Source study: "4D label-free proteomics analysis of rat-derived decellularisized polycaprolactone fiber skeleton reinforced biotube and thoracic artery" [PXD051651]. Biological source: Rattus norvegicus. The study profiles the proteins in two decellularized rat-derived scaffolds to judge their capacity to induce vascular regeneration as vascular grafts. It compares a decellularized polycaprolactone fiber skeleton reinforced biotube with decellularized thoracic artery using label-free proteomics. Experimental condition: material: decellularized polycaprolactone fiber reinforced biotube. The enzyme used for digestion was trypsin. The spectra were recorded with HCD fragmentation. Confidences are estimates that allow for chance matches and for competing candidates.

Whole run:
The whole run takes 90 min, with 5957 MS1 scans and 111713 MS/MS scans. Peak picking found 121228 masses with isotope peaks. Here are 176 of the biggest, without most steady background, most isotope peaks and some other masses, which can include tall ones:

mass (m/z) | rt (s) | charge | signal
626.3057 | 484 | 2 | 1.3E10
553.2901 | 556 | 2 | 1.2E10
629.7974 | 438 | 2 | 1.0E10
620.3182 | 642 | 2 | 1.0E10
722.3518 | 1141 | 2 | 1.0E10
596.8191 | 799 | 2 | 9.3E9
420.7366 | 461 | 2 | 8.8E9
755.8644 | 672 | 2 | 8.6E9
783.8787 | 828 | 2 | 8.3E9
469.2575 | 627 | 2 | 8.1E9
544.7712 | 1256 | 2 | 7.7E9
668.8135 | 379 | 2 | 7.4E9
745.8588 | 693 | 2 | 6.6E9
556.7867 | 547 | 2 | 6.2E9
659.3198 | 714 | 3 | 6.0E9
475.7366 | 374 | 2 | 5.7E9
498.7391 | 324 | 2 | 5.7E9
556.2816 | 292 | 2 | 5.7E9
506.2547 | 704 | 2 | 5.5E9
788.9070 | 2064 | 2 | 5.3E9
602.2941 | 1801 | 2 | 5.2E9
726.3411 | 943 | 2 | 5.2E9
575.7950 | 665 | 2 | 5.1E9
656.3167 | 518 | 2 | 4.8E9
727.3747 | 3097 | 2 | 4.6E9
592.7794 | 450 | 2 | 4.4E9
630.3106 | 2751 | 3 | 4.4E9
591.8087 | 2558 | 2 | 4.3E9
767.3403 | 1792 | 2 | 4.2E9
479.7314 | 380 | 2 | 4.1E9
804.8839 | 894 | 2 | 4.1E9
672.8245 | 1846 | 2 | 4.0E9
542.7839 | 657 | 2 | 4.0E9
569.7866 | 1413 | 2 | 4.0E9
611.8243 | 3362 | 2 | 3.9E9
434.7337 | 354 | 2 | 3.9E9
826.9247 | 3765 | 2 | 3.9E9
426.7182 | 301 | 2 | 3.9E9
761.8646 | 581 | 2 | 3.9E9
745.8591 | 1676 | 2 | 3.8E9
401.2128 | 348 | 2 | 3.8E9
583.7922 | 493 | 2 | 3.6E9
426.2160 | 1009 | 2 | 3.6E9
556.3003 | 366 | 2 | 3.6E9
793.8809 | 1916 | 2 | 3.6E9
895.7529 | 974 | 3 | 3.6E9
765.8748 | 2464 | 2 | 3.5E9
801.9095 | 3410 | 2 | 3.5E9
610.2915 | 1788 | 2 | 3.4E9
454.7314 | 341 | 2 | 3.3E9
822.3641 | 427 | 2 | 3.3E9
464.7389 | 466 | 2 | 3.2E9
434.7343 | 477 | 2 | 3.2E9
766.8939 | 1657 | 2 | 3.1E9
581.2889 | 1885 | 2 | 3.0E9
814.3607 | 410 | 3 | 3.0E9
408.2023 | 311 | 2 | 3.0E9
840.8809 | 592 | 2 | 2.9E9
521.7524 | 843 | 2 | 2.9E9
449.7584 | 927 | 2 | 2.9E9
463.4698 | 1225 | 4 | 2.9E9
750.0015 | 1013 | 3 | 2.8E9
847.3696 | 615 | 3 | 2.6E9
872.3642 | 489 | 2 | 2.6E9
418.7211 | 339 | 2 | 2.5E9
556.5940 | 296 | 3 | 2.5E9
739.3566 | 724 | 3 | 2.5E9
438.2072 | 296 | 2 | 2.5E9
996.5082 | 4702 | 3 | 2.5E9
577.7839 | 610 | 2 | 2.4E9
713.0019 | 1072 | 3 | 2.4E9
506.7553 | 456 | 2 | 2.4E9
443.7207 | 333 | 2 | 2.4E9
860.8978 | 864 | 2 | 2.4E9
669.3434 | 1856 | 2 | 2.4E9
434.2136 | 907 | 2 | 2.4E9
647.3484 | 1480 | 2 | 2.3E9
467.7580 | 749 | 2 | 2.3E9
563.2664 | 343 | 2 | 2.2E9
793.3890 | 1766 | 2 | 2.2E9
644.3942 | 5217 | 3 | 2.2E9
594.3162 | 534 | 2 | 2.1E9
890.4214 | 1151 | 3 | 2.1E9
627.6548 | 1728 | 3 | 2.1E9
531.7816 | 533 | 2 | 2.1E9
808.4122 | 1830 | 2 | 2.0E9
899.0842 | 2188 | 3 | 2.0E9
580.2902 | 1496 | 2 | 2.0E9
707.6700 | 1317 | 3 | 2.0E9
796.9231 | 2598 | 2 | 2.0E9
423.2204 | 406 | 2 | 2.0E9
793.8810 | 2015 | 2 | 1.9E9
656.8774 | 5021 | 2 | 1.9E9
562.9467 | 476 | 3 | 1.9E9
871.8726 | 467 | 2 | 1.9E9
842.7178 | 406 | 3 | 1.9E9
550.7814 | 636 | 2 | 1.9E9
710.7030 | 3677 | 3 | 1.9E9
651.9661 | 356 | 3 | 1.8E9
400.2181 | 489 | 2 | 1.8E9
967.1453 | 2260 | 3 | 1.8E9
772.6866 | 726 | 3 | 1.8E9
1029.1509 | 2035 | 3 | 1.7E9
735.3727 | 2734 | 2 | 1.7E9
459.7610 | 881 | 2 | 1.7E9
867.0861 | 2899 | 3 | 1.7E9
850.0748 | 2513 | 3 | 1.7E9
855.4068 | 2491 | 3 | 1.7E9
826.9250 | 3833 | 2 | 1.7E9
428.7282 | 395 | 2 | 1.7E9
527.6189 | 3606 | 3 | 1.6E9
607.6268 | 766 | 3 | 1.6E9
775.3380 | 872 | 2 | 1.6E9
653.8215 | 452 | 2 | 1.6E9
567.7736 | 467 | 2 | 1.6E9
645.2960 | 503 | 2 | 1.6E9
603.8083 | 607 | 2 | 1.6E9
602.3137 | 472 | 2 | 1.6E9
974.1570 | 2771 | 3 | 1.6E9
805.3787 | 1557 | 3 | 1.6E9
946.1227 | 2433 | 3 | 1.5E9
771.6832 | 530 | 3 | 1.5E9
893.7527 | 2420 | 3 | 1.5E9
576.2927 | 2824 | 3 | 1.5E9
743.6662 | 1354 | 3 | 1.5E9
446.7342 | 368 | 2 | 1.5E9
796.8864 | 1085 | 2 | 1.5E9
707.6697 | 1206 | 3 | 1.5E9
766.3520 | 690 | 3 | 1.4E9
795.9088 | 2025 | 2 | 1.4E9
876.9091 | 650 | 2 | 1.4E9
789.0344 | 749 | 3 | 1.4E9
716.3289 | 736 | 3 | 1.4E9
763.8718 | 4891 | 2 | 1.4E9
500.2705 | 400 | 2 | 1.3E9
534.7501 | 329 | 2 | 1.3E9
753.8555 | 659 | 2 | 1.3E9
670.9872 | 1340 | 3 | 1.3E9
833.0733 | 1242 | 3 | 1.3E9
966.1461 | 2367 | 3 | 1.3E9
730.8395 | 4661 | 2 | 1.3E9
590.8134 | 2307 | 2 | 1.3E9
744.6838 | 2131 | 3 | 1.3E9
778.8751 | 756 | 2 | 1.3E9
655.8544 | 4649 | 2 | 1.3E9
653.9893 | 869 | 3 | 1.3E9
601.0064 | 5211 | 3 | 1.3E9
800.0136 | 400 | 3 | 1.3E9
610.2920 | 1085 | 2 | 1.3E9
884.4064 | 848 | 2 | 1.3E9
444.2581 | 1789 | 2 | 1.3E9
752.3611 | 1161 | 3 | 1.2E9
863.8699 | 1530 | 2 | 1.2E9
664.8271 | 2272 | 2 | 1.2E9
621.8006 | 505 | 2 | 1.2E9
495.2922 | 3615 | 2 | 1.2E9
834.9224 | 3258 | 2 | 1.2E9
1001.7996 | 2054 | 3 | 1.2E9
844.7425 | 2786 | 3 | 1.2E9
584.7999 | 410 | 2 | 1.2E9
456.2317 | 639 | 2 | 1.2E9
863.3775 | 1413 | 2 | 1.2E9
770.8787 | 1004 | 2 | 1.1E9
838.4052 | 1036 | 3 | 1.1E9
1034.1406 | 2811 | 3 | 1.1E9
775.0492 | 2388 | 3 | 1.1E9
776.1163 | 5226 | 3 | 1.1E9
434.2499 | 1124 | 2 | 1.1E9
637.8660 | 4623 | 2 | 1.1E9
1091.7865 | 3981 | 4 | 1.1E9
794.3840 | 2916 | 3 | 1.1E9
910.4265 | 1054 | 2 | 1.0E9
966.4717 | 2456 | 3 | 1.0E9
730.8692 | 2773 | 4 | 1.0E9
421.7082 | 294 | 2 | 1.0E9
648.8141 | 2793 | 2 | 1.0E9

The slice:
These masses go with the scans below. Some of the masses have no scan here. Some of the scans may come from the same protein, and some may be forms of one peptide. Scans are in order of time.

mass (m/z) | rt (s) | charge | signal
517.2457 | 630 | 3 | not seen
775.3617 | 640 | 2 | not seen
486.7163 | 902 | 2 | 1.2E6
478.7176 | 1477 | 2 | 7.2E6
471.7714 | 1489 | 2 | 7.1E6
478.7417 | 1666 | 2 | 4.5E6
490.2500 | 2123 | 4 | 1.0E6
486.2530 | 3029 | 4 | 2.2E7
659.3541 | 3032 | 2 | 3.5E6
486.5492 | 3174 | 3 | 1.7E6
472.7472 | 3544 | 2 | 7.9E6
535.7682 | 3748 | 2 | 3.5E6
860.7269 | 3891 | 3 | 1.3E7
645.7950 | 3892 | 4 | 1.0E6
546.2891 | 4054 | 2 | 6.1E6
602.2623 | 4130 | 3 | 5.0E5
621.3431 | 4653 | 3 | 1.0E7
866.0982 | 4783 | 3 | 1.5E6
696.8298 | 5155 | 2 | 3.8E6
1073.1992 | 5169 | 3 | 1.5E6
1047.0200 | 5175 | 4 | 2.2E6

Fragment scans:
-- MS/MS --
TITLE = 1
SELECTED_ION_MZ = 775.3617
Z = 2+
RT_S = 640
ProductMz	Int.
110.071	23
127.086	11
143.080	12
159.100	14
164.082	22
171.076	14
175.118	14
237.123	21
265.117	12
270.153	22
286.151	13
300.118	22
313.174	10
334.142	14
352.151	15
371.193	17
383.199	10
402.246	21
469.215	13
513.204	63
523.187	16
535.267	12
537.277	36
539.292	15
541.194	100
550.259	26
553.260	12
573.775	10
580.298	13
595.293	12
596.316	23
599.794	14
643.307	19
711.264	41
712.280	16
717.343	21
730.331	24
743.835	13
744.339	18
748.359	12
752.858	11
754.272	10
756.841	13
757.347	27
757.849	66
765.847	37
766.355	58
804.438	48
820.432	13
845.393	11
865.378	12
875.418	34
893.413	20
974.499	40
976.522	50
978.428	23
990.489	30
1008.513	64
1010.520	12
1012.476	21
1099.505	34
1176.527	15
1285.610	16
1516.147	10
What each peak is:
  110.07 imm. H
  175.12 y1
  237.12 a2
  265.12 b2
  334.14 b3-18
  352.15 b3
  402.25 y3
  550.26 y9^2+
  599.79 y10^2+
  643.31 y11^2+
  757.35 y6-17
  766.36 p-18^2+
  875.42 y7
  1012.48 y8
  1099.51 y9
  1285.61 y11
Call: TYSVSHTQEDLNR
ID confidence: 0.99
Could also be: -
Source protein: UDP-glucuronosyltransferase 1A7 (Ugt1a7, Q64633)

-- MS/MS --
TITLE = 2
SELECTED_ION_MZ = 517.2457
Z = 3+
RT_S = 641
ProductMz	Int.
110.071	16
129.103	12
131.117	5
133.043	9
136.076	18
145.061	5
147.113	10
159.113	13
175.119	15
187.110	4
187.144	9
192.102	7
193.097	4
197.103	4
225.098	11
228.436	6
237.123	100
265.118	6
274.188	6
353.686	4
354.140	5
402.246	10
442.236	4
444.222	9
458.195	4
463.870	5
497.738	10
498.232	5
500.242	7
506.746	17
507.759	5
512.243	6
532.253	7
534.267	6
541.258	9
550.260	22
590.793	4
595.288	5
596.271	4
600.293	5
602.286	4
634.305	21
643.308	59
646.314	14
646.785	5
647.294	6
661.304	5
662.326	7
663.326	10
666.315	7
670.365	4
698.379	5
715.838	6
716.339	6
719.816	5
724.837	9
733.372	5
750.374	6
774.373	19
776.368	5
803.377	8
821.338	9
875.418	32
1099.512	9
The same neutral mass as scan 1, at another charge and at about the same time. Shared peaks include that scan's b2, y1, y3, y7, y9, y9^2+ and y11^2+.
What each peak is:
  110.07 imm. H
  136.08 imm. Y
  159.11 internal SV-28
  175.12 y1
  187.11 internal SV
  197.10 internal SH-28
  225.10 internal SH
  237.12 a2
  265.12 b2
  402.25 y3
  497.74 y8-18^2+
  498.23 y8-17^2+
  500.24 y4-17
  506.75 y8^2+
  541.26 y9-18^2+
  550.26 y9^2+
  590.79 y10-18^2+
  634.31 y11-18^2+
  643.31 y11^2+
  646.31 y5
  715.84 y12-18^2+
  716.34 y12-18^2+ M+1
  724.84 y12^2+
  774.37 y6
  875.42 y7
  1099.51 y9
Call: TYSVSHTQEDLNR
ID confidence: 0.99
Could also be: -
Source protein: UDP-glucuronosyltransferase 1A7 (Ugt1a7, Q64633)

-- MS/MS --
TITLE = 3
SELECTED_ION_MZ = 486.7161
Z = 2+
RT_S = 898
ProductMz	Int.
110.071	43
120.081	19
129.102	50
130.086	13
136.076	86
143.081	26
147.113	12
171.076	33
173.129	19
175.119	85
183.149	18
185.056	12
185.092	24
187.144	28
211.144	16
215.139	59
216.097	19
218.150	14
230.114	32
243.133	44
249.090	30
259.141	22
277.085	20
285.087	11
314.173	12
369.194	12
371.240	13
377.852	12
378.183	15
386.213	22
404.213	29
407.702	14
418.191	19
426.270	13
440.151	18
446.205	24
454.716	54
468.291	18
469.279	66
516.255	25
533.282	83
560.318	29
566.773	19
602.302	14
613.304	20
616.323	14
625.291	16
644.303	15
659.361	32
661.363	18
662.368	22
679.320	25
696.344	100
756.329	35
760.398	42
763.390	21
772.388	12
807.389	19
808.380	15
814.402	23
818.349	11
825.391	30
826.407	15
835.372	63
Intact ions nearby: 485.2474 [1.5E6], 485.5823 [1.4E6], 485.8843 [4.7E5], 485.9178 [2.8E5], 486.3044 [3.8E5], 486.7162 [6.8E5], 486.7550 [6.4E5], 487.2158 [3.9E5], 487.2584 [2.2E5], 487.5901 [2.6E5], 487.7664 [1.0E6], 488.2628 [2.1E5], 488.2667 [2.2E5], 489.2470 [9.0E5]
What each peak is:
  120.08 imm. F
  136.08 imm. Y
  230.11 y2
  249.09 a2
  277.09 b2
  369.19 y3-17
  386.21 y3
  440.15 b3
  454.72 p-64^2+
  516.26 y4-17
  533.28 y4
  679.32 y5-17
  696.34 y5
  807.39 y6-18
  825.39 y6
Call: M[Oxidation]EYFRPN
ID confidence: 0.99
Could also be: -
Source protein: Mitochondrial amidoxime reducing component 2 (Mtarc2, O88994)

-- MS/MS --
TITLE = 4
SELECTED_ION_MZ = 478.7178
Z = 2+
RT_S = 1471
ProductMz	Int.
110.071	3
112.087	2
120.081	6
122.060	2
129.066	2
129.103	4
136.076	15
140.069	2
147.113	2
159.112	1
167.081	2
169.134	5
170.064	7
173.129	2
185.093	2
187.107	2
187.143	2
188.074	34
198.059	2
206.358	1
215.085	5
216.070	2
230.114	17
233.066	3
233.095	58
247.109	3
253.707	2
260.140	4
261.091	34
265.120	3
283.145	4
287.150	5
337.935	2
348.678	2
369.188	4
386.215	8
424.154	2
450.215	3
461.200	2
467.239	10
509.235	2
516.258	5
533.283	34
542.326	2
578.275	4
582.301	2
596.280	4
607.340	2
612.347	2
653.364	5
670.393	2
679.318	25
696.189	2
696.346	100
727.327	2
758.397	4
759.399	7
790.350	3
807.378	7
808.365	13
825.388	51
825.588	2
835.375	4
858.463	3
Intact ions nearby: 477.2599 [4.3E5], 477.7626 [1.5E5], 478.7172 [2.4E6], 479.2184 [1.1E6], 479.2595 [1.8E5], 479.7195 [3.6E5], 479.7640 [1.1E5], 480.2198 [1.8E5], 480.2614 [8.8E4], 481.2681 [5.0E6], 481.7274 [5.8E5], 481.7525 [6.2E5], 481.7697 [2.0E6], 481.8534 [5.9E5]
Relative to scan 3, this peptide measures about 16.00 Da lighter. The peaks in common include that scan's y2, y3, y4, y5 and y6. Shifted by that mass: that scan's b2 to 261.09, b3 to 424.15.
What each peak is:
  112.09 imm. R-17
  120.08 imm. F
  136.08 imm. Y
  230.11 y2
  233.10 a2
  261.09 b2
  348.68 y5^2+
  369.19 y3-17
  386.22 y3
  424.15 b3
  467.24 internal YFR
  516.26 y4-17
  533.28 y4
  596.28 internal EYFR
  679.32 y5-17
  696.35 y5
  727.33 b5
  807.38 y6-18
  808.37 y6-17
  825.39 y6
Call: MEYFRPN
ID confidence: 0.98
Could also be: -
Source protein: Mitochondrial amidoxime reducing component 2 (Mtarc2, O88994)

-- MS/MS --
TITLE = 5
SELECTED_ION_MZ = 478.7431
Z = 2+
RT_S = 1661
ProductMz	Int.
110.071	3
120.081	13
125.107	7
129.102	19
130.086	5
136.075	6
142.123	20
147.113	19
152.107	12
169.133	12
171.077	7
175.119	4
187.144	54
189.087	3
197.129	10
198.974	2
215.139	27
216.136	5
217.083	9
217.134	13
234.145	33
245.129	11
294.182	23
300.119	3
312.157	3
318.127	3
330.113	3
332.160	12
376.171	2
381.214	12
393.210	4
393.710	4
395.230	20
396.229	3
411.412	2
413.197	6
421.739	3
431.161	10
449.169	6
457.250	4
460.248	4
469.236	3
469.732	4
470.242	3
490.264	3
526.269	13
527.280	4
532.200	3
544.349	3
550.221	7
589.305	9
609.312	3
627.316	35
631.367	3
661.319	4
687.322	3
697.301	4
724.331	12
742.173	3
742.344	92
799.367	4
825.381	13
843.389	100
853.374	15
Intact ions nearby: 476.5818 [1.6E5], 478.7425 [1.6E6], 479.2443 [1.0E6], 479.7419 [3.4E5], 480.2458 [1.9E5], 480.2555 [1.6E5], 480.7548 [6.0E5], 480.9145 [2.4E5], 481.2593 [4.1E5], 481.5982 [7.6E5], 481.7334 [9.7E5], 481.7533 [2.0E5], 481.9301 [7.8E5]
What each peak is:
  120.08 imm. F
  129.10 y1-18
  130.09 y1-17
  147.11 y1
  187.14 a2
  189.09 internal TD-28
  197.13 b2-18
  215.14 b2
  217.08 internal TD
  294.18 y2
  300.12 internal TDT-18
  312.16 b3-18
  318.13 internal TDT
  395.23 y3
  449.17 internal TDTM
  469.73 p-18^2+
  526.27 y4
  609.31 y5-18
  627.32 y5
  724.33 y6-18
  742.34 y6
  825.38 y7-18
  843.39 y7
Call: LTDTMTFK
ID confidence: 0.99
Could also be: -
Source protein: UDP-glucuronosyltransferase 1A7 (Ugt1a7, Q64633)

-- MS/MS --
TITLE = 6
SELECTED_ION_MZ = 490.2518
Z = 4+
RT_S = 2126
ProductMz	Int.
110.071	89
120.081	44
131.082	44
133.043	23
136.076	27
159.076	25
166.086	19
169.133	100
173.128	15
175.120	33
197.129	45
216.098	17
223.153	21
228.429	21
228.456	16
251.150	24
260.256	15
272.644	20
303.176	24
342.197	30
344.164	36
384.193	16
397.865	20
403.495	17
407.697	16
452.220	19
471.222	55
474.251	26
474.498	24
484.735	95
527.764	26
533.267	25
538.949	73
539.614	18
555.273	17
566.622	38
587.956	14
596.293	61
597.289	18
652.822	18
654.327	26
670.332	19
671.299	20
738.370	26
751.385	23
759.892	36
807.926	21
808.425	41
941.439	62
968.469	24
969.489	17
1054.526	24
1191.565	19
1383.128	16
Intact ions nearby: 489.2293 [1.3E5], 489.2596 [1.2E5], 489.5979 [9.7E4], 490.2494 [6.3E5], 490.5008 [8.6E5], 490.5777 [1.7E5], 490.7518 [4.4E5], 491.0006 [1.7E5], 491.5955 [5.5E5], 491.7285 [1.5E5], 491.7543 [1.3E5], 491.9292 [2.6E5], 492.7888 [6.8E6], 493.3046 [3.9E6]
What each peak is:
  110.07 imm. H
  133.04 imm. C(cam)
  169.13 a2
  175.12 y1
  197.13 b2
  223.15 internal IH-28
  251.15 internal IH
  303.18 y2
  344.16 b3
  397.87 y10^3+
  471.22 y8^2+
  474.25 p-64^4+
  474.50 p-64^4+ M+1
  527.76 y9^2+
  538.95 y14^3+
  587.96 y15^3+
  596.29 y10^2+
  654.33 b6
  759.89 b14^2+
  807.93 y14^2+
  808.43 y14^2+ M+1
  941.44 y8
  1054.53 y9
  1191.57 y10
Call: PVM[Oxidation]PNVIHIGGINC[Carbamidomethyl]HQR
ID confidence: 0.95
Could also be: -
Source protein: UDP-glucuronosyltransferase 1A7 (Ugt1a7, Q64633)

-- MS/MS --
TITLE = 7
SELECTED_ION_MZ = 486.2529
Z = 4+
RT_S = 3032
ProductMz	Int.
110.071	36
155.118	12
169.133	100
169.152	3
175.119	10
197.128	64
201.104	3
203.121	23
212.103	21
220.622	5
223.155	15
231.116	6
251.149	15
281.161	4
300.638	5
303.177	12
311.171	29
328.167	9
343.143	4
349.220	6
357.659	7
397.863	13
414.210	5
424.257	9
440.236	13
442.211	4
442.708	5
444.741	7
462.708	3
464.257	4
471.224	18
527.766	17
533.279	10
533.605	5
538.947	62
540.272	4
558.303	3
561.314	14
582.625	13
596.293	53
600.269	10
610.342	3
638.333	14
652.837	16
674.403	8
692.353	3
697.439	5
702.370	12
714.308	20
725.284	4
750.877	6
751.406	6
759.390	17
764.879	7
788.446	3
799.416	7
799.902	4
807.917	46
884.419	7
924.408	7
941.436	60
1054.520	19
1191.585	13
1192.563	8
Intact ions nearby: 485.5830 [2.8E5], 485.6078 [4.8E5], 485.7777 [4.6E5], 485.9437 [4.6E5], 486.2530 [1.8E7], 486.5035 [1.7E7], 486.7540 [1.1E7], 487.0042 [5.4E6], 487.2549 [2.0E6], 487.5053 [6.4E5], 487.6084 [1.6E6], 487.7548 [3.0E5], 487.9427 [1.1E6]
Relative to scan 6, the neutral mass is about 16.00 Da lighter. Shared peaks include that scan's y8^2+, y9, y9^2+, y10, y10^2+, y10^3+, y14^2+ and y14^3+. Moved by the same mass, divided by the ion's charge: that scan's b3 to 328.17, b6 to 638.33, y15^3+ to 582.63.
What each peak is:
  110.07 imm. H
  169.13 a2
  175.12 y1
  197.13 b2
  203.12 internal VM-28
  212.10 internal PN
  220.62 y3^2+
  223.16 internal IH-28
  231.12 internal VM
  251.15 internal IH
  300.64 y4^2+
  303.18 y2
  311.17 internal PNV
  328.17 b3
  343.14 internal MPN
  357.66 y5^2+
  397.86 y10^3+
  424.26 internal PNVI
  440.24 y3
  442.21 internal VMPN
  442.71 y7^2+
  444.74 b8^2+
  462.71 y8-17^2+
  471.22 y8^2+
  527.77 y9^2+
  538.95 y14^3+
  558.30 b11^2+
  561.31 internal PNVIH
  582.63 y15^3+
  596.29 y10^2+
  600.27 y4
  610.34 a6
  638.33 b6
  652.84 y11^2+
  674.40 internal PNVIHI
  702.37 y12^2+
  714.31 y5
  750.88 y13-17^2+
  751.41 b7
  759.39 y13^2+
  807.92 y14^2+
  884.42 y7
  924.41 y8-17
  941.44 y8
  1054.52 y9
  1191.59 y10
Call: PVMPNVIHIGGINC[Carbamidomethyl]HQR
ID confidence: 0.99
Could also be: -
Source protein: UDP-glucuronosyltransferase 1A7 (Ugt1a7, Q64633)

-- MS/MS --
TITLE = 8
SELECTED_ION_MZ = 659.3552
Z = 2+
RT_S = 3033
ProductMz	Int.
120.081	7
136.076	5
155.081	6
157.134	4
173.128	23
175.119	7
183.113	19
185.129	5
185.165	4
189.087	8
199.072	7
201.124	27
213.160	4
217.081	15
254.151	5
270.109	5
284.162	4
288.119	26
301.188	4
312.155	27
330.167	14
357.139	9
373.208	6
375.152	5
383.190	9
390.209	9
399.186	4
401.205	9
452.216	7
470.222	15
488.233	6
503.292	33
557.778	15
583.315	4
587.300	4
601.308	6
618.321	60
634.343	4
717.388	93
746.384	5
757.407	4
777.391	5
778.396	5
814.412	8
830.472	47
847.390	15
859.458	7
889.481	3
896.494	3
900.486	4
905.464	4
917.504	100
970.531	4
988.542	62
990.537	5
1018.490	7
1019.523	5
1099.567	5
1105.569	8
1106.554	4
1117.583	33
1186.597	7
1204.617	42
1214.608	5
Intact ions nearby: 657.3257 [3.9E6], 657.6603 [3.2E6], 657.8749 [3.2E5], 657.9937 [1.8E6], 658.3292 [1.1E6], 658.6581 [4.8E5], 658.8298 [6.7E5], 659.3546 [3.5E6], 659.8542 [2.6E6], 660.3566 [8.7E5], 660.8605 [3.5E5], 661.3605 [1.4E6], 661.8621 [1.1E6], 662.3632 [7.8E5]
What each peak is:
  173.13 a2
  175.12 y1
  183.11 b2-18
  185.17 internal LV-28
  189.09 internal SE-28
  199.07 internal SE-18
  201.12 b2
  213.16 internal LV
  217.08 internal SE
  270.11 internal SEA-18
  288.12 internal SEA
  312.16 b3-18
  330.17 b3
  373.21 a4
  375.15 internal SEAS
  383.19 b4-18
  390.21 y3
  401.21 b4
  470.22 b5-18
  488.23 b5
  503.29 y4
  618.32 y5
  717.39 y6
  830.47 y7
  900.49 y8-17
  917.50 y8
  970.53 y9-18
  988.54 y9
  1099.57 y10-18
  1117.58 y10
  1186.60 y11-18
  1204.62 y11
Call: ISEASLVDLNTR
ID confidence: 0.99
Could also be: -
Source protein: Mitochondrial amidoxime reducing component 2 (Mtarc2, O88994)

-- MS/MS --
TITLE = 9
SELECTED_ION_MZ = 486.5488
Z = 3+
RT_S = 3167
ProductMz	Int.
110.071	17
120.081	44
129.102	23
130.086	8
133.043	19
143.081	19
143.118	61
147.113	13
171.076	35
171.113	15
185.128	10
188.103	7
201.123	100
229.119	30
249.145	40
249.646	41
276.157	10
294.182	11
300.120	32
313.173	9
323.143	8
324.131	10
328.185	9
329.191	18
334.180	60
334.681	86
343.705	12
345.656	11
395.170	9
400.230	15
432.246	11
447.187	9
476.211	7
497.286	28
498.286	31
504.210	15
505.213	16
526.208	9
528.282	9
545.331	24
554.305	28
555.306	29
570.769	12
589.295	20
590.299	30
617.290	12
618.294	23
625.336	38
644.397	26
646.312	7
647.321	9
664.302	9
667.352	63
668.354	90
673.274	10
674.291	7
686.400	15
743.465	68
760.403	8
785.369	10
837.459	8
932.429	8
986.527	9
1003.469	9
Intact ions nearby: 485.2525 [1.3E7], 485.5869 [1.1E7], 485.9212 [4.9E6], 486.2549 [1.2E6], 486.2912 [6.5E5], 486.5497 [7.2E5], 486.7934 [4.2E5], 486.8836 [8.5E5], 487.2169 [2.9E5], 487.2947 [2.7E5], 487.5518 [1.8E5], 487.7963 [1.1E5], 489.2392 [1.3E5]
What each peak is:
  110.07 imm. H
  120.08 imm. F
  129.10 y1-18
  130.09 y1-17
  133.04 imm. C(cam)
  147.11 y1
  294.18 y2
  313.17 y5^2+
  526.21 b5
  528.28 y4
  570.77 y9^2+
  625.34 y5
  673.27 b6
  785.37 y6
  932.43 y7
  1003.47 y8
Call: MGEHAFC[Carbamidomethyl]PSFFK
ID confidence: 0.90
Could also be: -
Source protein: UDP-glucuronosyltransferase 1A7 (Ugt1a7, Q64633)

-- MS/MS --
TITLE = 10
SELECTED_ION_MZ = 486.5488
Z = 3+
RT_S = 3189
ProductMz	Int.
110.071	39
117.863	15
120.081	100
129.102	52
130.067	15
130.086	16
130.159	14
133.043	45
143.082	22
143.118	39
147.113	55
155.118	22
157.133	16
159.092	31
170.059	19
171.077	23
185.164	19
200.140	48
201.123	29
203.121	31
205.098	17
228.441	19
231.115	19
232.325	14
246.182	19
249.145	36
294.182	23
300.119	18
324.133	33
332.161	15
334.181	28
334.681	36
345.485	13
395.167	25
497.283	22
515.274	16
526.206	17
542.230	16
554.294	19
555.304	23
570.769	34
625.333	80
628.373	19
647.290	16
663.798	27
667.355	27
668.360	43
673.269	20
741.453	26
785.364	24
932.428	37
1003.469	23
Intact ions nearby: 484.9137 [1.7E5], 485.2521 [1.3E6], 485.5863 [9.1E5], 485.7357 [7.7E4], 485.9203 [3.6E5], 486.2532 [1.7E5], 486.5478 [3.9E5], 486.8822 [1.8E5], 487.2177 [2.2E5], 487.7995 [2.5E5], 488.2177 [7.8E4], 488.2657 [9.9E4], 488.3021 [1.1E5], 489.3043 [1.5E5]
The same precursor as scan 9 and at about the same time. Recurring here: scan 9's b6, y1, y2, y5, y6, y7, y8 and y9^2+.
What each peak is:
  110.07 imm. H
  120.08 imm. F
  129.10 y1-18
  130.09 y1-17
  133.04 imm. C(cam)
  147.11 y1
  294.18 y2
  332.16 internal PSF
  395.17 internal GEHA
  526.21 b5
  570.77 y9^2+
  625.33 y5
  663.80 y11^2+
  673.27 b6
  785.36 y6
  932.43 y7
  1003.47 y8
Call: MGEHAFC[Carbamidomethyl]PSFFK
ID confidence: 0.99
Could also be: -
Source protein: UDP-glucuronosyltransferase 1A7 (Ugt1a7, Q64633)

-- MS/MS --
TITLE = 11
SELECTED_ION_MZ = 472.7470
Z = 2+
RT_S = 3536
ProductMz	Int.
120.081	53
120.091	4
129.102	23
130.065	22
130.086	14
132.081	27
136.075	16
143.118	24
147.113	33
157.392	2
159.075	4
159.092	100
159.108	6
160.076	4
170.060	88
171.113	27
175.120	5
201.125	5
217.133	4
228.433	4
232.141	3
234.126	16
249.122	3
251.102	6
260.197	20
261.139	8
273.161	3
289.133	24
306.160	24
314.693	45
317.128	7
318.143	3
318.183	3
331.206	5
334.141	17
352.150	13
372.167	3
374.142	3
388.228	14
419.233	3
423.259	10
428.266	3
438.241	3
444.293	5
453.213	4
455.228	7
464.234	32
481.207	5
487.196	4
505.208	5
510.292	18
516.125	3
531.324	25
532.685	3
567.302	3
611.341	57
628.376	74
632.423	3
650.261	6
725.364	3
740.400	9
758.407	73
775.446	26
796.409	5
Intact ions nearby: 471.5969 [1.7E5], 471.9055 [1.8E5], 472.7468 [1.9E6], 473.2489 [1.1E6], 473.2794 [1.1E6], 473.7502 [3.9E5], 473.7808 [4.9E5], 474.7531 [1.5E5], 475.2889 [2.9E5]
What each peak is:
  120.08 imm. F
  129.10 y1-18
  130.09 y1-17
  136.08 imm. Y
  147.11 y1
  159.09 imm. W
  249.12 internal FT
  251.10 internal SY
  260.20 y2
  306.16 a2
  334.14 internal TSY-18
  352.15 internal TSY
  423.26 y3
  464.23 p-17^2+
  510.29 y4
  611.34 y5
  740.40 y6-18
  758.41 y6
Call: WFTSYLK
ID confidence: 0.99
Could also be: -
Source protein: Mitochondrial amidoxime reducing component 2 (Mtarc2, O88994)

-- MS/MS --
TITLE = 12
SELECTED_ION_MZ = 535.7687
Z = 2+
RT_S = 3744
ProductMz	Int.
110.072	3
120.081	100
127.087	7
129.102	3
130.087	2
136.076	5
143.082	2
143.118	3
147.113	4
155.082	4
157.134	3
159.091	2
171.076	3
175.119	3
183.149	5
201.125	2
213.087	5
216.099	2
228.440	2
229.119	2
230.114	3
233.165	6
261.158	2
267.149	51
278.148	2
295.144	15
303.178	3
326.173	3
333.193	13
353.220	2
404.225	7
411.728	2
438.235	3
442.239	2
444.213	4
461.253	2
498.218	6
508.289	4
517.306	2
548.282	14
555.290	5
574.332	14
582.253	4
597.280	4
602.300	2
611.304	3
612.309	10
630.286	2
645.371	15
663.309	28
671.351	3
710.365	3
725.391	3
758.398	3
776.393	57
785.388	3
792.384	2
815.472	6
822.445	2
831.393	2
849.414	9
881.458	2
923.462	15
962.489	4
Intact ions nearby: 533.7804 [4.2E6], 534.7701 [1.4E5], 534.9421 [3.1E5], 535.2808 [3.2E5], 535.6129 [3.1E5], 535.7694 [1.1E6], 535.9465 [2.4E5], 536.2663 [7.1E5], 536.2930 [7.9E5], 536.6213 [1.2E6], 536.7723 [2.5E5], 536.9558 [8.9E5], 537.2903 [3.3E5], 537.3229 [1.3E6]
What each peak is:
  120.08 imm. F
  129.10 y1-18
  130.09 y1-17
  147.11 y1
  159.09 imm. W
  201.13 internal ID-28
  216.10 internal SQ
  229.12 internal ID
  233.17 internal FI-28
  261.16 internal FI
  267.15 a2
  295.14 b2
  333.19 y2
  461.25 y3
  548.28 y4
  663.31 y5
  776.39 y6
  923.46 y7
Call: FFIDSQWK
ID confidence: 0.99
Could also be: -
Source protein: UDP-glucuronosyltransferase 1A7 (Ugt1a7, Q64633)

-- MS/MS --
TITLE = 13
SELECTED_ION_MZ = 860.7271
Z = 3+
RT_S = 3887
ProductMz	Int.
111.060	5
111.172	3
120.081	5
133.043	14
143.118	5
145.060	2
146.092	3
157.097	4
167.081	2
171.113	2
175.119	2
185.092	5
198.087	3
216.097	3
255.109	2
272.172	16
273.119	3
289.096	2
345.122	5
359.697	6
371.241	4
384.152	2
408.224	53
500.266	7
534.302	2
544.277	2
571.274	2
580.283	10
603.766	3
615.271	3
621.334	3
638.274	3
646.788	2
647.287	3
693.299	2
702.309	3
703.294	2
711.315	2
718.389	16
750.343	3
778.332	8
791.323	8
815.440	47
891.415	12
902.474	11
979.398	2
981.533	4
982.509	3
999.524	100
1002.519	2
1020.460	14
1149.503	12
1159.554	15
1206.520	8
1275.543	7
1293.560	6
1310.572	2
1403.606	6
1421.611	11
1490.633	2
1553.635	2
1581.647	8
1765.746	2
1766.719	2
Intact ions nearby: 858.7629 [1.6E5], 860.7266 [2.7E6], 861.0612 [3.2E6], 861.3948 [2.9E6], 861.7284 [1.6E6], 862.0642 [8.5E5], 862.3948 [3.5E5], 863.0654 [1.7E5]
What each peak is:
  120.08 imm. F
  133.04 imm. C(cam)
  143.12 a2
  145.06 internal GS
  157.10 internal PS-28
  167.08 internal PS-18
  171.11 b2
  175.12 y1
  185.09 internal PS
  198.09 internal SQ-18
  216.10 internal SQ
  255.11 internal GSQ-18
  272.17 y2
  273.12 internal GSQ
  289.10 internal QC[Carbamidomethyl]
  345.12 internal C[Carbamidomethyl]PS
  359.70 y6^2+
  371.24 y3
  408.22 y7^2+
  500.27 y9^2+
  534.30 y4
  544.28 internal PPSYV
  571.27 y10-18^2+
  580.28 y10^2+
  603.77 b10^2+
  615.27 b5
  621.33 y5
  638.27 b11-18^2+
  647.29 b11^2+
  702.31 b12-18^2+
  711.32 b12^2+
  718.39 y6
  750.34 a6
  778.33 b6
  791.32 b13^2+
  815.44 y7
  891.42 b7
  902.47 y8
  999.52 y9
  1020.46 b8
  1149.50 b9
  1159.55 y10
  1206.52 b10
  1275.54 b11-18
  1293.56 b11
  1403.61 b12-18
  1421.61 b12
  1581.65 b13
Call: GIFC[Carbamidomethyl]HYLEEGSQC[Carbamidomethyl]PSPPSYVPR
ID confidence: 0.99
Could also be: -
Source protein: UDP-glucuronosyltransferase 1A7 (Ugt1a7, Q64633)

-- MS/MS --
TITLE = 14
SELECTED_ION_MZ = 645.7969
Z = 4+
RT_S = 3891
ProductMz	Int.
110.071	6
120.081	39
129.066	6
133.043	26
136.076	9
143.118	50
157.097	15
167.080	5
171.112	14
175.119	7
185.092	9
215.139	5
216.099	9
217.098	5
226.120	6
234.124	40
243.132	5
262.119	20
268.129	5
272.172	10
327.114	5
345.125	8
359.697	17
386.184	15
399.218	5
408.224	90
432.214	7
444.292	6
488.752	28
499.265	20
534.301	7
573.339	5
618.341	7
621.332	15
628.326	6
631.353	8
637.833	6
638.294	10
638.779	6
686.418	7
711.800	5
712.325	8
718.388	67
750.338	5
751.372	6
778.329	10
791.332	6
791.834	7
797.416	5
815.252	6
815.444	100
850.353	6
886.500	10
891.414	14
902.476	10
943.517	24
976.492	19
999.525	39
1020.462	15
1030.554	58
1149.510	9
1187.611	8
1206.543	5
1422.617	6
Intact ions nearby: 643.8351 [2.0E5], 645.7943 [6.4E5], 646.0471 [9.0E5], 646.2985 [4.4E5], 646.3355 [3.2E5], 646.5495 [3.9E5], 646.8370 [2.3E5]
The same neutral mass as scan 13, in a different charge state and at about the same time. Recurring here: that scan's y4, y5, y6, y6^2+, y7, y7^2+, y8 and y9.
What each peak is:
  110.07 imm. H
  120.08 imm. F
  133.04 imm. C(cam)
  136.08 imm. Y
  143.12 a2
  157.10 internal PS-28
  167.08 internal PS-18
  171.11 b2
  175.12 y1
  185.09 internal PS
  215.14 internal LE-28
  216.10 internal SQ
  243.13 internal LE
  272.17 y2
  327.11 internal C[Carbamidomethyl]PS-18
  345.13 internal C[Carbamidomethyl]PS
  359.70 y6^2+
  399.22 y7-18^2+
  408.22 y7^2+
  534.30 y4
  621.33 y5
  718.39 y6
  750.34 a6
  778.33 b6
  791.33 b13^2+
  791.83 b13^2+ M+1
  797.42 y7-18
  815.44 y7
  891.41 b7
  902.48 y8
  999.53 y9
  1020.46 b8
  1149.51 b9
  1206.54 b10
Call: GIFC[Carbamidomethyl]HYLEEGSQC[Carbamidomethyl]PSPPSYVPR
ID confidence: 0.99
Could also be: -
Source protein: UDP-glucuronosyltransferase 1A7 (Ugt1a7, Q64633)

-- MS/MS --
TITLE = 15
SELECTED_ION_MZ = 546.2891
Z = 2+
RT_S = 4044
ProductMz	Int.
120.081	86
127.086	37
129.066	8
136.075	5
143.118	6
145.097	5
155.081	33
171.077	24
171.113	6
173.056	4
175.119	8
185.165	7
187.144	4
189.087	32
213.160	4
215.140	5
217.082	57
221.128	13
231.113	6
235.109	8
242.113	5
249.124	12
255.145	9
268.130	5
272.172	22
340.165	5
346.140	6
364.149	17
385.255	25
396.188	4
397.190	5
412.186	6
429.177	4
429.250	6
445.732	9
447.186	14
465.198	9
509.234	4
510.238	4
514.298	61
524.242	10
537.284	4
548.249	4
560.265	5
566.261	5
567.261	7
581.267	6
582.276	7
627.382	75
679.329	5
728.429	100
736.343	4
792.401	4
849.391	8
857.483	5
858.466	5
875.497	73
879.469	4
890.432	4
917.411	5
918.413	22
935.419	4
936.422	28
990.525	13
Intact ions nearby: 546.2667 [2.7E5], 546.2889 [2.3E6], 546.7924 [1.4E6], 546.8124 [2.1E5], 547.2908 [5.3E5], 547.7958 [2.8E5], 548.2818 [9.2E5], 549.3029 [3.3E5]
What each peak is:
  120.08 imm. F
  175.12 y1
  187.14 internal TL-28
  189.09 a2
  215.14 internal TL
  217.08 b2
  221.13 internal FT-28
  231.11 internal FT-18
  249.12 internal FT
  255.15 y2-17
  272.17 y2
  346.14 b3-18
  364.15 b3
  385.26 y3
  429.25 y7-18^2+
  447.19 b4-18
  465.20 b4
  514.30 y4
  537.28 p-18^2+
  560.27 b5-18
  627.38 y5
  728.43 y6
  857.48 y7-18
  858.47 y7-17
  875.50 y7
  990.53 y8
Call: TDFTLELPR
ID confidence: 0.99
Could also be: -
Source protein: UDP-glucuronosyltransferase 1A7 (Ugt1a7, Q64633)

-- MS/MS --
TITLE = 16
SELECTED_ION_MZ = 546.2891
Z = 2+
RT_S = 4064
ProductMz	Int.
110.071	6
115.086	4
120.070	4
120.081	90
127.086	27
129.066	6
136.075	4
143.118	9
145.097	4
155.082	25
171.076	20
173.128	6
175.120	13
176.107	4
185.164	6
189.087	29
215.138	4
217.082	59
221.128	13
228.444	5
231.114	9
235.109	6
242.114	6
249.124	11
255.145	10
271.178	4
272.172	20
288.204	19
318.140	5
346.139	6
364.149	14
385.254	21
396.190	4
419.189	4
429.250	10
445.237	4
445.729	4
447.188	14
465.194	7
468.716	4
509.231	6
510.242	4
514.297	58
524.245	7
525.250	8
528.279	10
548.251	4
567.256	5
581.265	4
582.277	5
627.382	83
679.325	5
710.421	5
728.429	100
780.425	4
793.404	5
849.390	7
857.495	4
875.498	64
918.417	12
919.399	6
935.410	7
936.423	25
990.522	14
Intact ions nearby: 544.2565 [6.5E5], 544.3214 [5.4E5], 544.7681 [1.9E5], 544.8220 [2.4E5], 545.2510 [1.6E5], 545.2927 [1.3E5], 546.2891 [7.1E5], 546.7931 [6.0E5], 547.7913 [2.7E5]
Same precursor as scan 15 and at about the same time. The peaks in common include scan 15's y1, y2, y3, y4, y5, y6, y7 and y8.
What each peak is:
  120.08 imm. F
  175.12 y1
  189.09 a2
  215.14 internal TL
  217.08 b2
  221.13 internal FT-28
  231.11 internal FT-18
  249.12 internal FT
  255.15 y2-17
  272.17 y2
  346.14 b3-18
  364.15 b3
  385.25 y3
  429.25 y7-18^2+
  447.19 b4-18
  465.19 b4
  514.30 y4
  627.38 y5
  710.42 y6-18
  728.43 y6
  857.50 y7-18
  875.50 y7
  990.52 y8
Call: TDFTLELPR
ID confidence: 0.99
Could also be: -
Source protein: UDP-glucuronosyltransferase 1A7 (Ugt1a7, Q64633)

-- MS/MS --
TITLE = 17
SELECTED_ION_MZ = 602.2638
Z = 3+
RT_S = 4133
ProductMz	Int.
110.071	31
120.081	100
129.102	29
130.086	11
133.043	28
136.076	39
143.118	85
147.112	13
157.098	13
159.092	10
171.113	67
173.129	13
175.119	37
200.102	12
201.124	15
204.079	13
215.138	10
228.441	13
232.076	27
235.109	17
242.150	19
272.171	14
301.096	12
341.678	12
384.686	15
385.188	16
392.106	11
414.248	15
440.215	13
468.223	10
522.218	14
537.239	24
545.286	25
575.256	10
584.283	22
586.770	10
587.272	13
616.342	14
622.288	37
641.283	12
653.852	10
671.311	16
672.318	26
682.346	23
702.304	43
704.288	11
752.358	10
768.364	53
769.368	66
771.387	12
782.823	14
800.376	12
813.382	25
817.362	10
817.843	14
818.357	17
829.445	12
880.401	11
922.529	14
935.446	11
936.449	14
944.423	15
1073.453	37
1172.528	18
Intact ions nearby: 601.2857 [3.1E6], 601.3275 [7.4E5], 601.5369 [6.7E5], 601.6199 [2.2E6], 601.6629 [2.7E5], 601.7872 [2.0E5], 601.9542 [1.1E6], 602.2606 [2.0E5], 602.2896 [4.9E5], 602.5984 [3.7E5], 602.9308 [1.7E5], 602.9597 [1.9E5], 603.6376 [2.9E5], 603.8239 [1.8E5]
What each peak is:
  110.07 imm. H
  133.04 imm. C(cam)
  143.12 a2
  171.11 b2
  175.12 y1
  242.15 b3
  272.17 y2
  341.68 y6^2+
  392.11 internal AC[Carbamidomethyl]C[Carbamidomethyl]
  414.25 y4
  537.24 y9^2+
  545.29 y5
  586.77 y10^2+
  587.27 y10^2+ M+1
  622.29 y11^2+
  682.35 y6
  702.30 y12^2+
  813.38 y7
  817.84 y14^2+
  944.42 y8
  1073.45 y9
  1172.53 y10
Call: GLAC[Carbamidomethyl]C[Carbamidomethyl]AVEMMHMAAPR
ID confidence: 0.99
Could also be: -
Source protein: NADH dehydrogenase [ubiquinone] iron-sulfur protein 7, mitochondrial (Ndufs7, F7ELE5)

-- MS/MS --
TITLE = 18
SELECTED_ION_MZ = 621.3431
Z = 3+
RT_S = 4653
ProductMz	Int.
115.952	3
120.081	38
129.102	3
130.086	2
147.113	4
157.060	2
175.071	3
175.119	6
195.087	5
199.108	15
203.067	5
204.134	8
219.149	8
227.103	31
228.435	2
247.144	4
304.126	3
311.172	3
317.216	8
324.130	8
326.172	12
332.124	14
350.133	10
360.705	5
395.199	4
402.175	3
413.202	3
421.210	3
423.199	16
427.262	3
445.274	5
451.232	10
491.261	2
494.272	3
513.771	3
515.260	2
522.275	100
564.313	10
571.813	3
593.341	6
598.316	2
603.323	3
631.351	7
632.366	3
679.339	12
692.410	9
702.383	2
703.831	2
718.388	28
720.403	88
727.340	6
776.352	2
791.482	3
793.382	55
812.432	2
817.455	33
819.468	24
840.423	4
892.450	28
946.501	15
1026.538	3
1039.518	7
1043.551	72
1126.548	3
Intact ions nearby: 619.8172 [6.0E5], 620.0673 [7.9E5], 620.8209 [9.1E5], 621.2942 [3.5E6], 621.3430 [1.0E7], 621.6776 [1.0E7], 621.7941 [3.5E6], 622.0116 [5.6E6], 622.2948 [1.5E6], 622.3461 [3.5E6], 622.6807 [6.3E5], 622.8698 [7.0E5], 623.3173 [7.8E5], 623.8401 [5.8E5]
What each peak is:
  129.10 y1-18
  130.09 y1-17
  147.11 y1
  195.09 b2
  199.11 internal PE-28
  204.13 y2
  227.10 internal PE
  311.17 b6^2+
  317.22 y3
  324.13 b3
  326.17 internal VPE
  360.71 b7^2+
  402.18 internal SWQ
  413.20 internal PEVS
  423.20 b4
  427.26 y4-18
  445.27 y4
  513.77 y9-17^2+
  515.26 internal SWQL
  571.81 y10^2+
  603.32 b6-18
  631.35 y5
  692.41 a7
  718.39 y6
  720.40 b7
  727.34 internal PEVSWQ
  817.46 y7
  819.47 b8
  946.50 y8
  1043.55 y9
Call: GHEVVVVVPEVSWQLGK
ID confidence: 0.99
Could also be: -
Source protein: UDP-glucuronosyltransferase 1A7 (Ugt1a7, Q64633)

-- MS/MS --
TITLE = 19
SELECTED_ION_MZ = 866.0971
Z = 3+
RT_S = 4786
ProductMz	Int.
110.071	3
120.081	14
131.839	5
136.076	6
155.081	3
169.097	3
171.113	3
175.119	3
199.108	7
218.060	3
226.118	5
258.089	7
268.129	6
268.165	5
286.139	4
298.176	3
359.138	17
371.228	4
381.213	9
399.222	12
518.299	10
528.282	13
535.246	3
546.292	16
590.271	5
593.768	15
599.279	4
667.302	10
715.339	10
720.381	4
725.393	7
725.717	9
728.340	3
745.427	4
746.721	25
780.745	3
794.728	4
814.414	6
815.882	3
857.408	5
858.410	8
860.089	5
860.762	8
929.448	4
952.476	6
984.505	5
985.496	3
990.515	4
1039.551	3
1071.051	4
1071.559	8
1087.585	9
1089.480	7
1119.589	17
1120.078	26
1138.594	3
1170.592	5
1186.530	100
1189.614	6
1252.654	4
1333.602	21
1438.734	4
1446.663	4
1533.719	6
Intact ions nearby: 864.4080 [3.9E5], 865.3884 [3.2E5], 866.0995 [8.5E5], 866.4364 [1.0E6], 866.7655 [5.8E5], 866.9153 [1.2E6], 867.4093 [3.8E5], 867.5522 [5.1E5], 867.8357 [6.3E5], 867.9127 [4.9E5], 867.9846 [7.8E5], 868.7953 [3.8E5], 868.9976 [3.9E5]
What each peak is:
  110.07 imm. H
  120.08 imm. F
  175.12 y1
  258.09 b2
  359.14 b3
  745.43 y7
  746.72 y21^3+
  860.09 p-18^3+
  1071.05 y20^2+
  1071.56 y20^2+ M+1
  1087.59 y21-64^2+
  1119.59 y21^2+
  1138.59 y10
  1252.65 y12
  1438.73 y14
Call: C[Carbamidomethyl]PTPPM[Oxidation]MTLISVGGQHQGVFGLPR
ID confidence: 0.45
Could also be: C[Carbamidomethyl]PTPPMM[Oxidation]TLISVGGQHQGVFGLPR, 0.45
Source protein: Palmitoyl-protein thioesterase 1 (Ppt1, P45479)
Probable co-eluting peptide: TPSLFPC[Carbamidomethyl]ASGAFSSFR (2+, m/z 866.41): b2 199.11, b3 286.14, b4 399.22, b5 546.29, y8 858.41, y9 929.45, y10 1089.48, y11 1186.53, y12 1333.60, y14 1533.72

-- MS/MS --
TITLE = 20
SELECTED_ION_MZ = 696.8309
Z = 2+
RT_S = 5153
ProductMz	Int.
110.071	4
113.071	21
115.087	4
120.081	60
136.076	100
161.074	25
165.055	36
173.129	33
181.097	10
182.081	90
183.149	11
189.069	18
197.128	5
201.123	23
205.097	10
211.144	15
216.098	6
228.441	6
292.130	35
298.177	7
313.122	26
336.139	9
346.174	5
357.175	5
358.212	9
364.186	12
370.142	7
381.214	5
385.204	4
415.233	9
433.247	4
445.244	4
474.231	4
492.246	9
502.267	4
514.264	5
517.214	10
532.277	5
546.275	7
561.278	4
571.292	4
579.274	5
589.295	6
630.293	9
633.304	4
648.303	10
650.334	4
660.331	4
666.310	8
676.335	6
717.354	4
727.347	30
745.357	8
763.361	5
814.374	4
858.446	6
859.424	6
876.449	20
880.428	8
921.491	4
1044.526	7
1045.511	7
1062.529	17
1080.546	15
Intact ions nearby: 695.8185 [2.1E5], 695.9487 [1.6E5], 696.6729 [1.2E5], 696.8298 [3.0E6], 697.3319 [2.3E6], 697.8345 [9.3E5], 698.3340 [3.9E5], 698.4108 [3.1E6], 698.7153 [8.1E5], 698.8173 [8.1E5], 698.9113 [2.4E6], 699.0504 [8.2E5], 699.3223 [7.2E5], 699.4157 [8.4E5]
What each peak is:
  120.08 imm. F
  136.08 imm. Y
  161.07 internal GM-28
  173.13 a2
  182.08 y1
  183.15 internal PL-28
  189.07 internal GM
  201.12 b2
  205.10 internal FG
  211.14 internal PL
  216.10 internal QS
  292.13 internal YQ
  298.18 internal SPL
  313.12 y2
  336.14 internal FGM
  346.17 b3-18
  358.21 internal PLF
  364.19 b3
  370.14 y3
  415.23 internal PLFG
  445.24 internal SPLF
  474.23 b4-18
  492.25 b4
  517.21 y4
  546.28 internal PLFGM
  579.27 b5
  630.29 y5
  648.30 b6-18
  666.31 b6
  727.35 y6
  745.36 b7-18
  763.36 b7
  814.37 y7
  858.45 b8-18
  859.42 b8-17
  876.45 b8
  1062.53 b10-18
  1080.55 b10
Call: SLYQSSPLFGMY
ID confidence: 0.60
Could also be: SIYQSSPLFGMY, 0.40
Source protein: Mitochondrial amidoxime reducing component 2 (Mtarc2, O88994)

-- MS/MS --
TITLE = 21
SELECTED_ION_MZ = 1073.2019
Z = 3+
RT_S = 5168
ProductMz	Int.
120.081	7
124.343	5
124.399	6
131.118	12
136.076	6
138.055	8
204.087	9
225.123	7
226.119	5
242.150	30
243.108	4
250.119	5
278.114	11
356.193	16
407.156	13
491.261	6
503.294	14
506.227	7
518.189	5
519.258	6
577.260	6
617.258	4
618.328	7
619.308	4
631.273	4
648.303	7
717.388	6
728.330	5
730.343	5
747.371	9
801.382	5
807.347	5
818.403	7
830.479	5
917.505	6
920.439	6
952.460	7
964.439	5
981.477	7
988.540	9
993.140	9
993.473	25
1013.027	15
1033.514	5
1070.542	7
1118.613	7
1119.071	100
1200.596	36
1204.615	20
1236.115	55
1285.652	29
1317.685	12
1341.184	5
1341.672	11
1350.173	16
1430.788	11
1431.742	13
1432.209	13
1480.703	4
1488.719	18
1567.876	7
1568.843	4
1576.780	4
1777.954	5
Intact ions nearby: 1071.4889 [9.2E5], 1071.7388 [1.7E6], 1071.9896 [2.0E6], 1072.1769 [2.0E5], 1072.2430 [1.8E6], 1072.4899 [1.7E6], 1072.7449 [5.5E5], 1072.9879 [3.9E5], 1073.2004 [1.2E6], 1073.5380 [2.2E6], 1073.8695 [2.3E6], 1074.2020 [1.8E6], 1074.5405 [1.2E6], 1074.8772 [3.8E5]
Compared with scan 8, the neutral mass is about 1899.89 Da heavier. The peaks in common include that scan's y4, y5, y6, y7, y8, y9 and y11.
What each peak is:
  136.08 imm. Y
  225.12 b2-17
  242.15 b2
  243.11 internal QN
  250.12 internal NY-28
  278.11 internal NY
  356.19 b3
  407.16 internal NYE
  491.26 a4
  503.29 y4
  506.23 internal NYEV
  519.26 b4
  618.33 y5
  631.27 b5-17
  648.30 b5
  717.39 y6
  730.34 b6-17
  747.37 b6
  801.38 b7-17
  818.40 b7
  830.48 y7
  917.51 y8
  964.44 b8-17
  981.48 b8
  988.54 y9
  1013.03 y18^2+
  1070.54 y19^2+
  1119.07 y20^2+
  1200.60 y21^2+
  1204.62 y11
  1236.12 y22^2+
  1285.65 y23^2+
  1317.69 y12
  1341.18 y24-18^2+
  1341.67 y24-17^2+
  1350.17 y24^2+
  1430.79 y13
  1488.72 y26^2+
  1777.95 y16
Call: LQNYEVAYPDC[Carbamidomethyl]SPIHLISEASLVDLNTR
ID confidence: 0.99
Could also be: -
Source protein: Mitochondrial amidoxime reducing component 2 (Mtarc2, O88994)

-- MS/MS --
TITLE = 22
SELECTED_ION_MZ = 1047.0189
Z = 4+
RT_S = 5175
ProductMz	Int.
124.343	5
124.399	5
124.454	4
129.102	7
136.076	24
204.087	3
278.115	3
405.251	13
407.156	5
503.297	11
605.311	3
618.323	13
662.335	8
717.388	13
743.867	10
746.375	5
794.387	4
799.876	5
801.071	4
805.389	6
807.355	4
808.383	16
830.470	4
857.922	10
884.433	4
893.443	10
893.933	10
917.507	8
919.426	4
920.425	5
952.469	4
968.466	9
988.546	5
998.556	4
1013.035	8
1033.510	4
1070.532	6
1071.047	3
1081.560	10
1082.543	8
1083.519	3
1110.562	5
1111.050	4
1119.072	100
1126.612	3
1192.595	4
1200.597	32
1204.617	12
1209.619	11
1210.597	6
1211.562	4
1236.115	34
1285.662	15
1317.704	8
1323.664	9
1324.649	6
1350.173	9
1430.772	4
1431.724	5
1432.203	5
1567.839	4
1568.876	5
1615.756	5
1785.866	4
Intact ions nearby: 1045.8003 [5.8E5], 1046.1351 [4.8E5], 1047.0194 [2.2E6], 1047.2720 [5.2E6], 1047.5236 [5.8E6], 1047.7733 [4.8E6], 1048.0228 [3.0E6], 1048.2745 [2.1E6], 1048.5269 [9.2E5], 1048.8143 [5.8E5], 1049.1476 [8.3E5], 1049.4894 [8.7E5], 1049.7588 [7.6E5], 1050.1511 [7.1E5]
Compared with scan 21, the neutral mass is about 967.46 Da heavier. Recurring here: scan 21's y13, y18^2+, y19^2+, y20^2+, y21^2+, y22^2+, y23^2+ and y24^2+. Moved by the same mass: scan 21's b2 to 1209.62 (b10 here), b3 to 1323.66 (b11 here), b5 to 1615.76 (b13 here), b7 to 1785.87 (b15 here).
What each peak is:
  136.08 imm. Y
  278.12 internal NY
  405.25 b3
  407.16 internal NYE
  503.30 y4
  605.31 b10^2+
  618.32 y5
  662.34 b11^2+
  717.39 y6
  743.87 b12^2+
  746.38 y20^3+
  799.88 b13-17^2+
  808.38 b13^2+
  830.47 y7
  857.92 b14^2+
  884.43 b15-18^2+
  893.44 b15^2+
  917.51 y8
  968.47 b8
  988.55 y9
  1013.04 y18^2+
  1070.53 y19^2+
  1081.56 b9
  1110.56 y20-17^2+
  1119.07 y20^2+
  1192.60 b10-17
  1200.60 y21^2+
  1204.62 y11
  1209.62 b10
  1236.12 y22^2+
  1285.66 y23^2+
  1317.70 y12
  1323.66 b11
  1350.17 y24^2+
  1430.77 y13
  1431.72 y25^2+
  1567.84 y14
  1615.76 b13
  1785.87 b15
Call: KLYPSESYLQNYEVAYPDC[Carbamidomethyl]SPIHLISEASLVDLNTR
ID confidence: 0.99
Could also be: -
Source protein: Mitochondrial amidoxime reducing component 2 (Mtarc2, O88994)

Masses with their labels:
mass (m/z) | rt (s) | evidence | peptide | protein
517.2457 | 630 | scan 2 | TYSVSHTQEDLNR | Ugt1a7
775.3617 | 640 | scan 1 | TYSVSHTQEDLNR | Ugt1a7
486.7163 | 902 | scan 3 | M[Oxidation]EYFRPN | Mtarc2
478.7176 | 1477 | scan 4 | MEYFRPN | Mtarc2
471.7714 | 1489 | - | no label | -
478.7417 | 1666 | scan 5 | LTDTMTFK | Ugt1a7
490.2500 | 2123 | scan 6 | PVM[Oxidation]PNVIHIGGINC[Carbamidomethyl]HQR | Ugt1a7
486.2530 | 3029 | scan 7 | PVMPNVIHIGGINC[Carbamidomethyl]HQR | Ugt1a7
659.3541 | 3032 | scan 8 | ISEASLVDLNTR | Mtarc2
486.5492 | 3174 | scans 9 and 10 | MGEHAFC[Carbamidomethyl]PSFFK | Ugt1a7
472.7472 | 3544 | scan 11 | WFTSYLK | Mtarc2
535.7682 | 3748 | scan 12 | FFIDSQWK | Ugt1a7
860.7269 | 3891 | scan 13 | GIFC[Carbamidomethyl]HYLEEGSQC[Carbamidomethyl]PSPPSYVPR | Ugt1a7
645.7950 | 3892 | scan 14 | GIFC[Carbamidomethyl]HYLEEGSQC[Carbamidomethyl]PSPPSYVPR | Ugt1a7
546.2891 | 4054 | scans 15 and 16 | TDFTLELPR | Ugt1a7
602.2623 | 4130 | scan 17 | GLAC[Carbamidomethyl]C[Carbamidomethyl]AVEMMHMAAPR | Ndufs7
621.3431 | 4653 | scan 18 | GHEVVVVVPEVSWQLGK | Ugt1a7
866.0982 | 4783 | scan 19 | C[Carbamidomethyl]PTPPM[Oxidation]MTLISVGGQHQGVFGLPR (site uncertain) | Ppt1
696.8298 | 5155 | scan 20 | SLYQSSPLFGMY (I or L uncertain) | Mtarc2
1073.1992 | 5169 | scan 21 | LQNYEVAYPDC[Carbamidomethyl]SPIHLISEASLVDLNTR | Mtarc2
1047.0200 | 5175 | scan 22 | KLYPSESYLQNYEVAYPDC[Carbamidomethyl]SPIHLISEASLVDLNTR | Mtarc2

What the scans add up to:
- Scans 1, 2, 5, 6, 7, 9, 10, 12, 13, 14, 15, 16 and 18: 8 peptides of UDP-glucuronosyltransferase 1A7 (Ugt1a7, Q64633). These scans cover residues 52-68, 76-88, 92-99, 172-193, 198-205, 215-226 and 256-281 of its 531 residues.
- Scans 3, 4, 8, 11, 20, 21 and 22: 6 peptides of Mitochondrial amidoxime reducing component 2 (Mtarc2, O88994). These scans cover residues 167-173, 193-228, 235-241 and 307-318 of its 338 residues.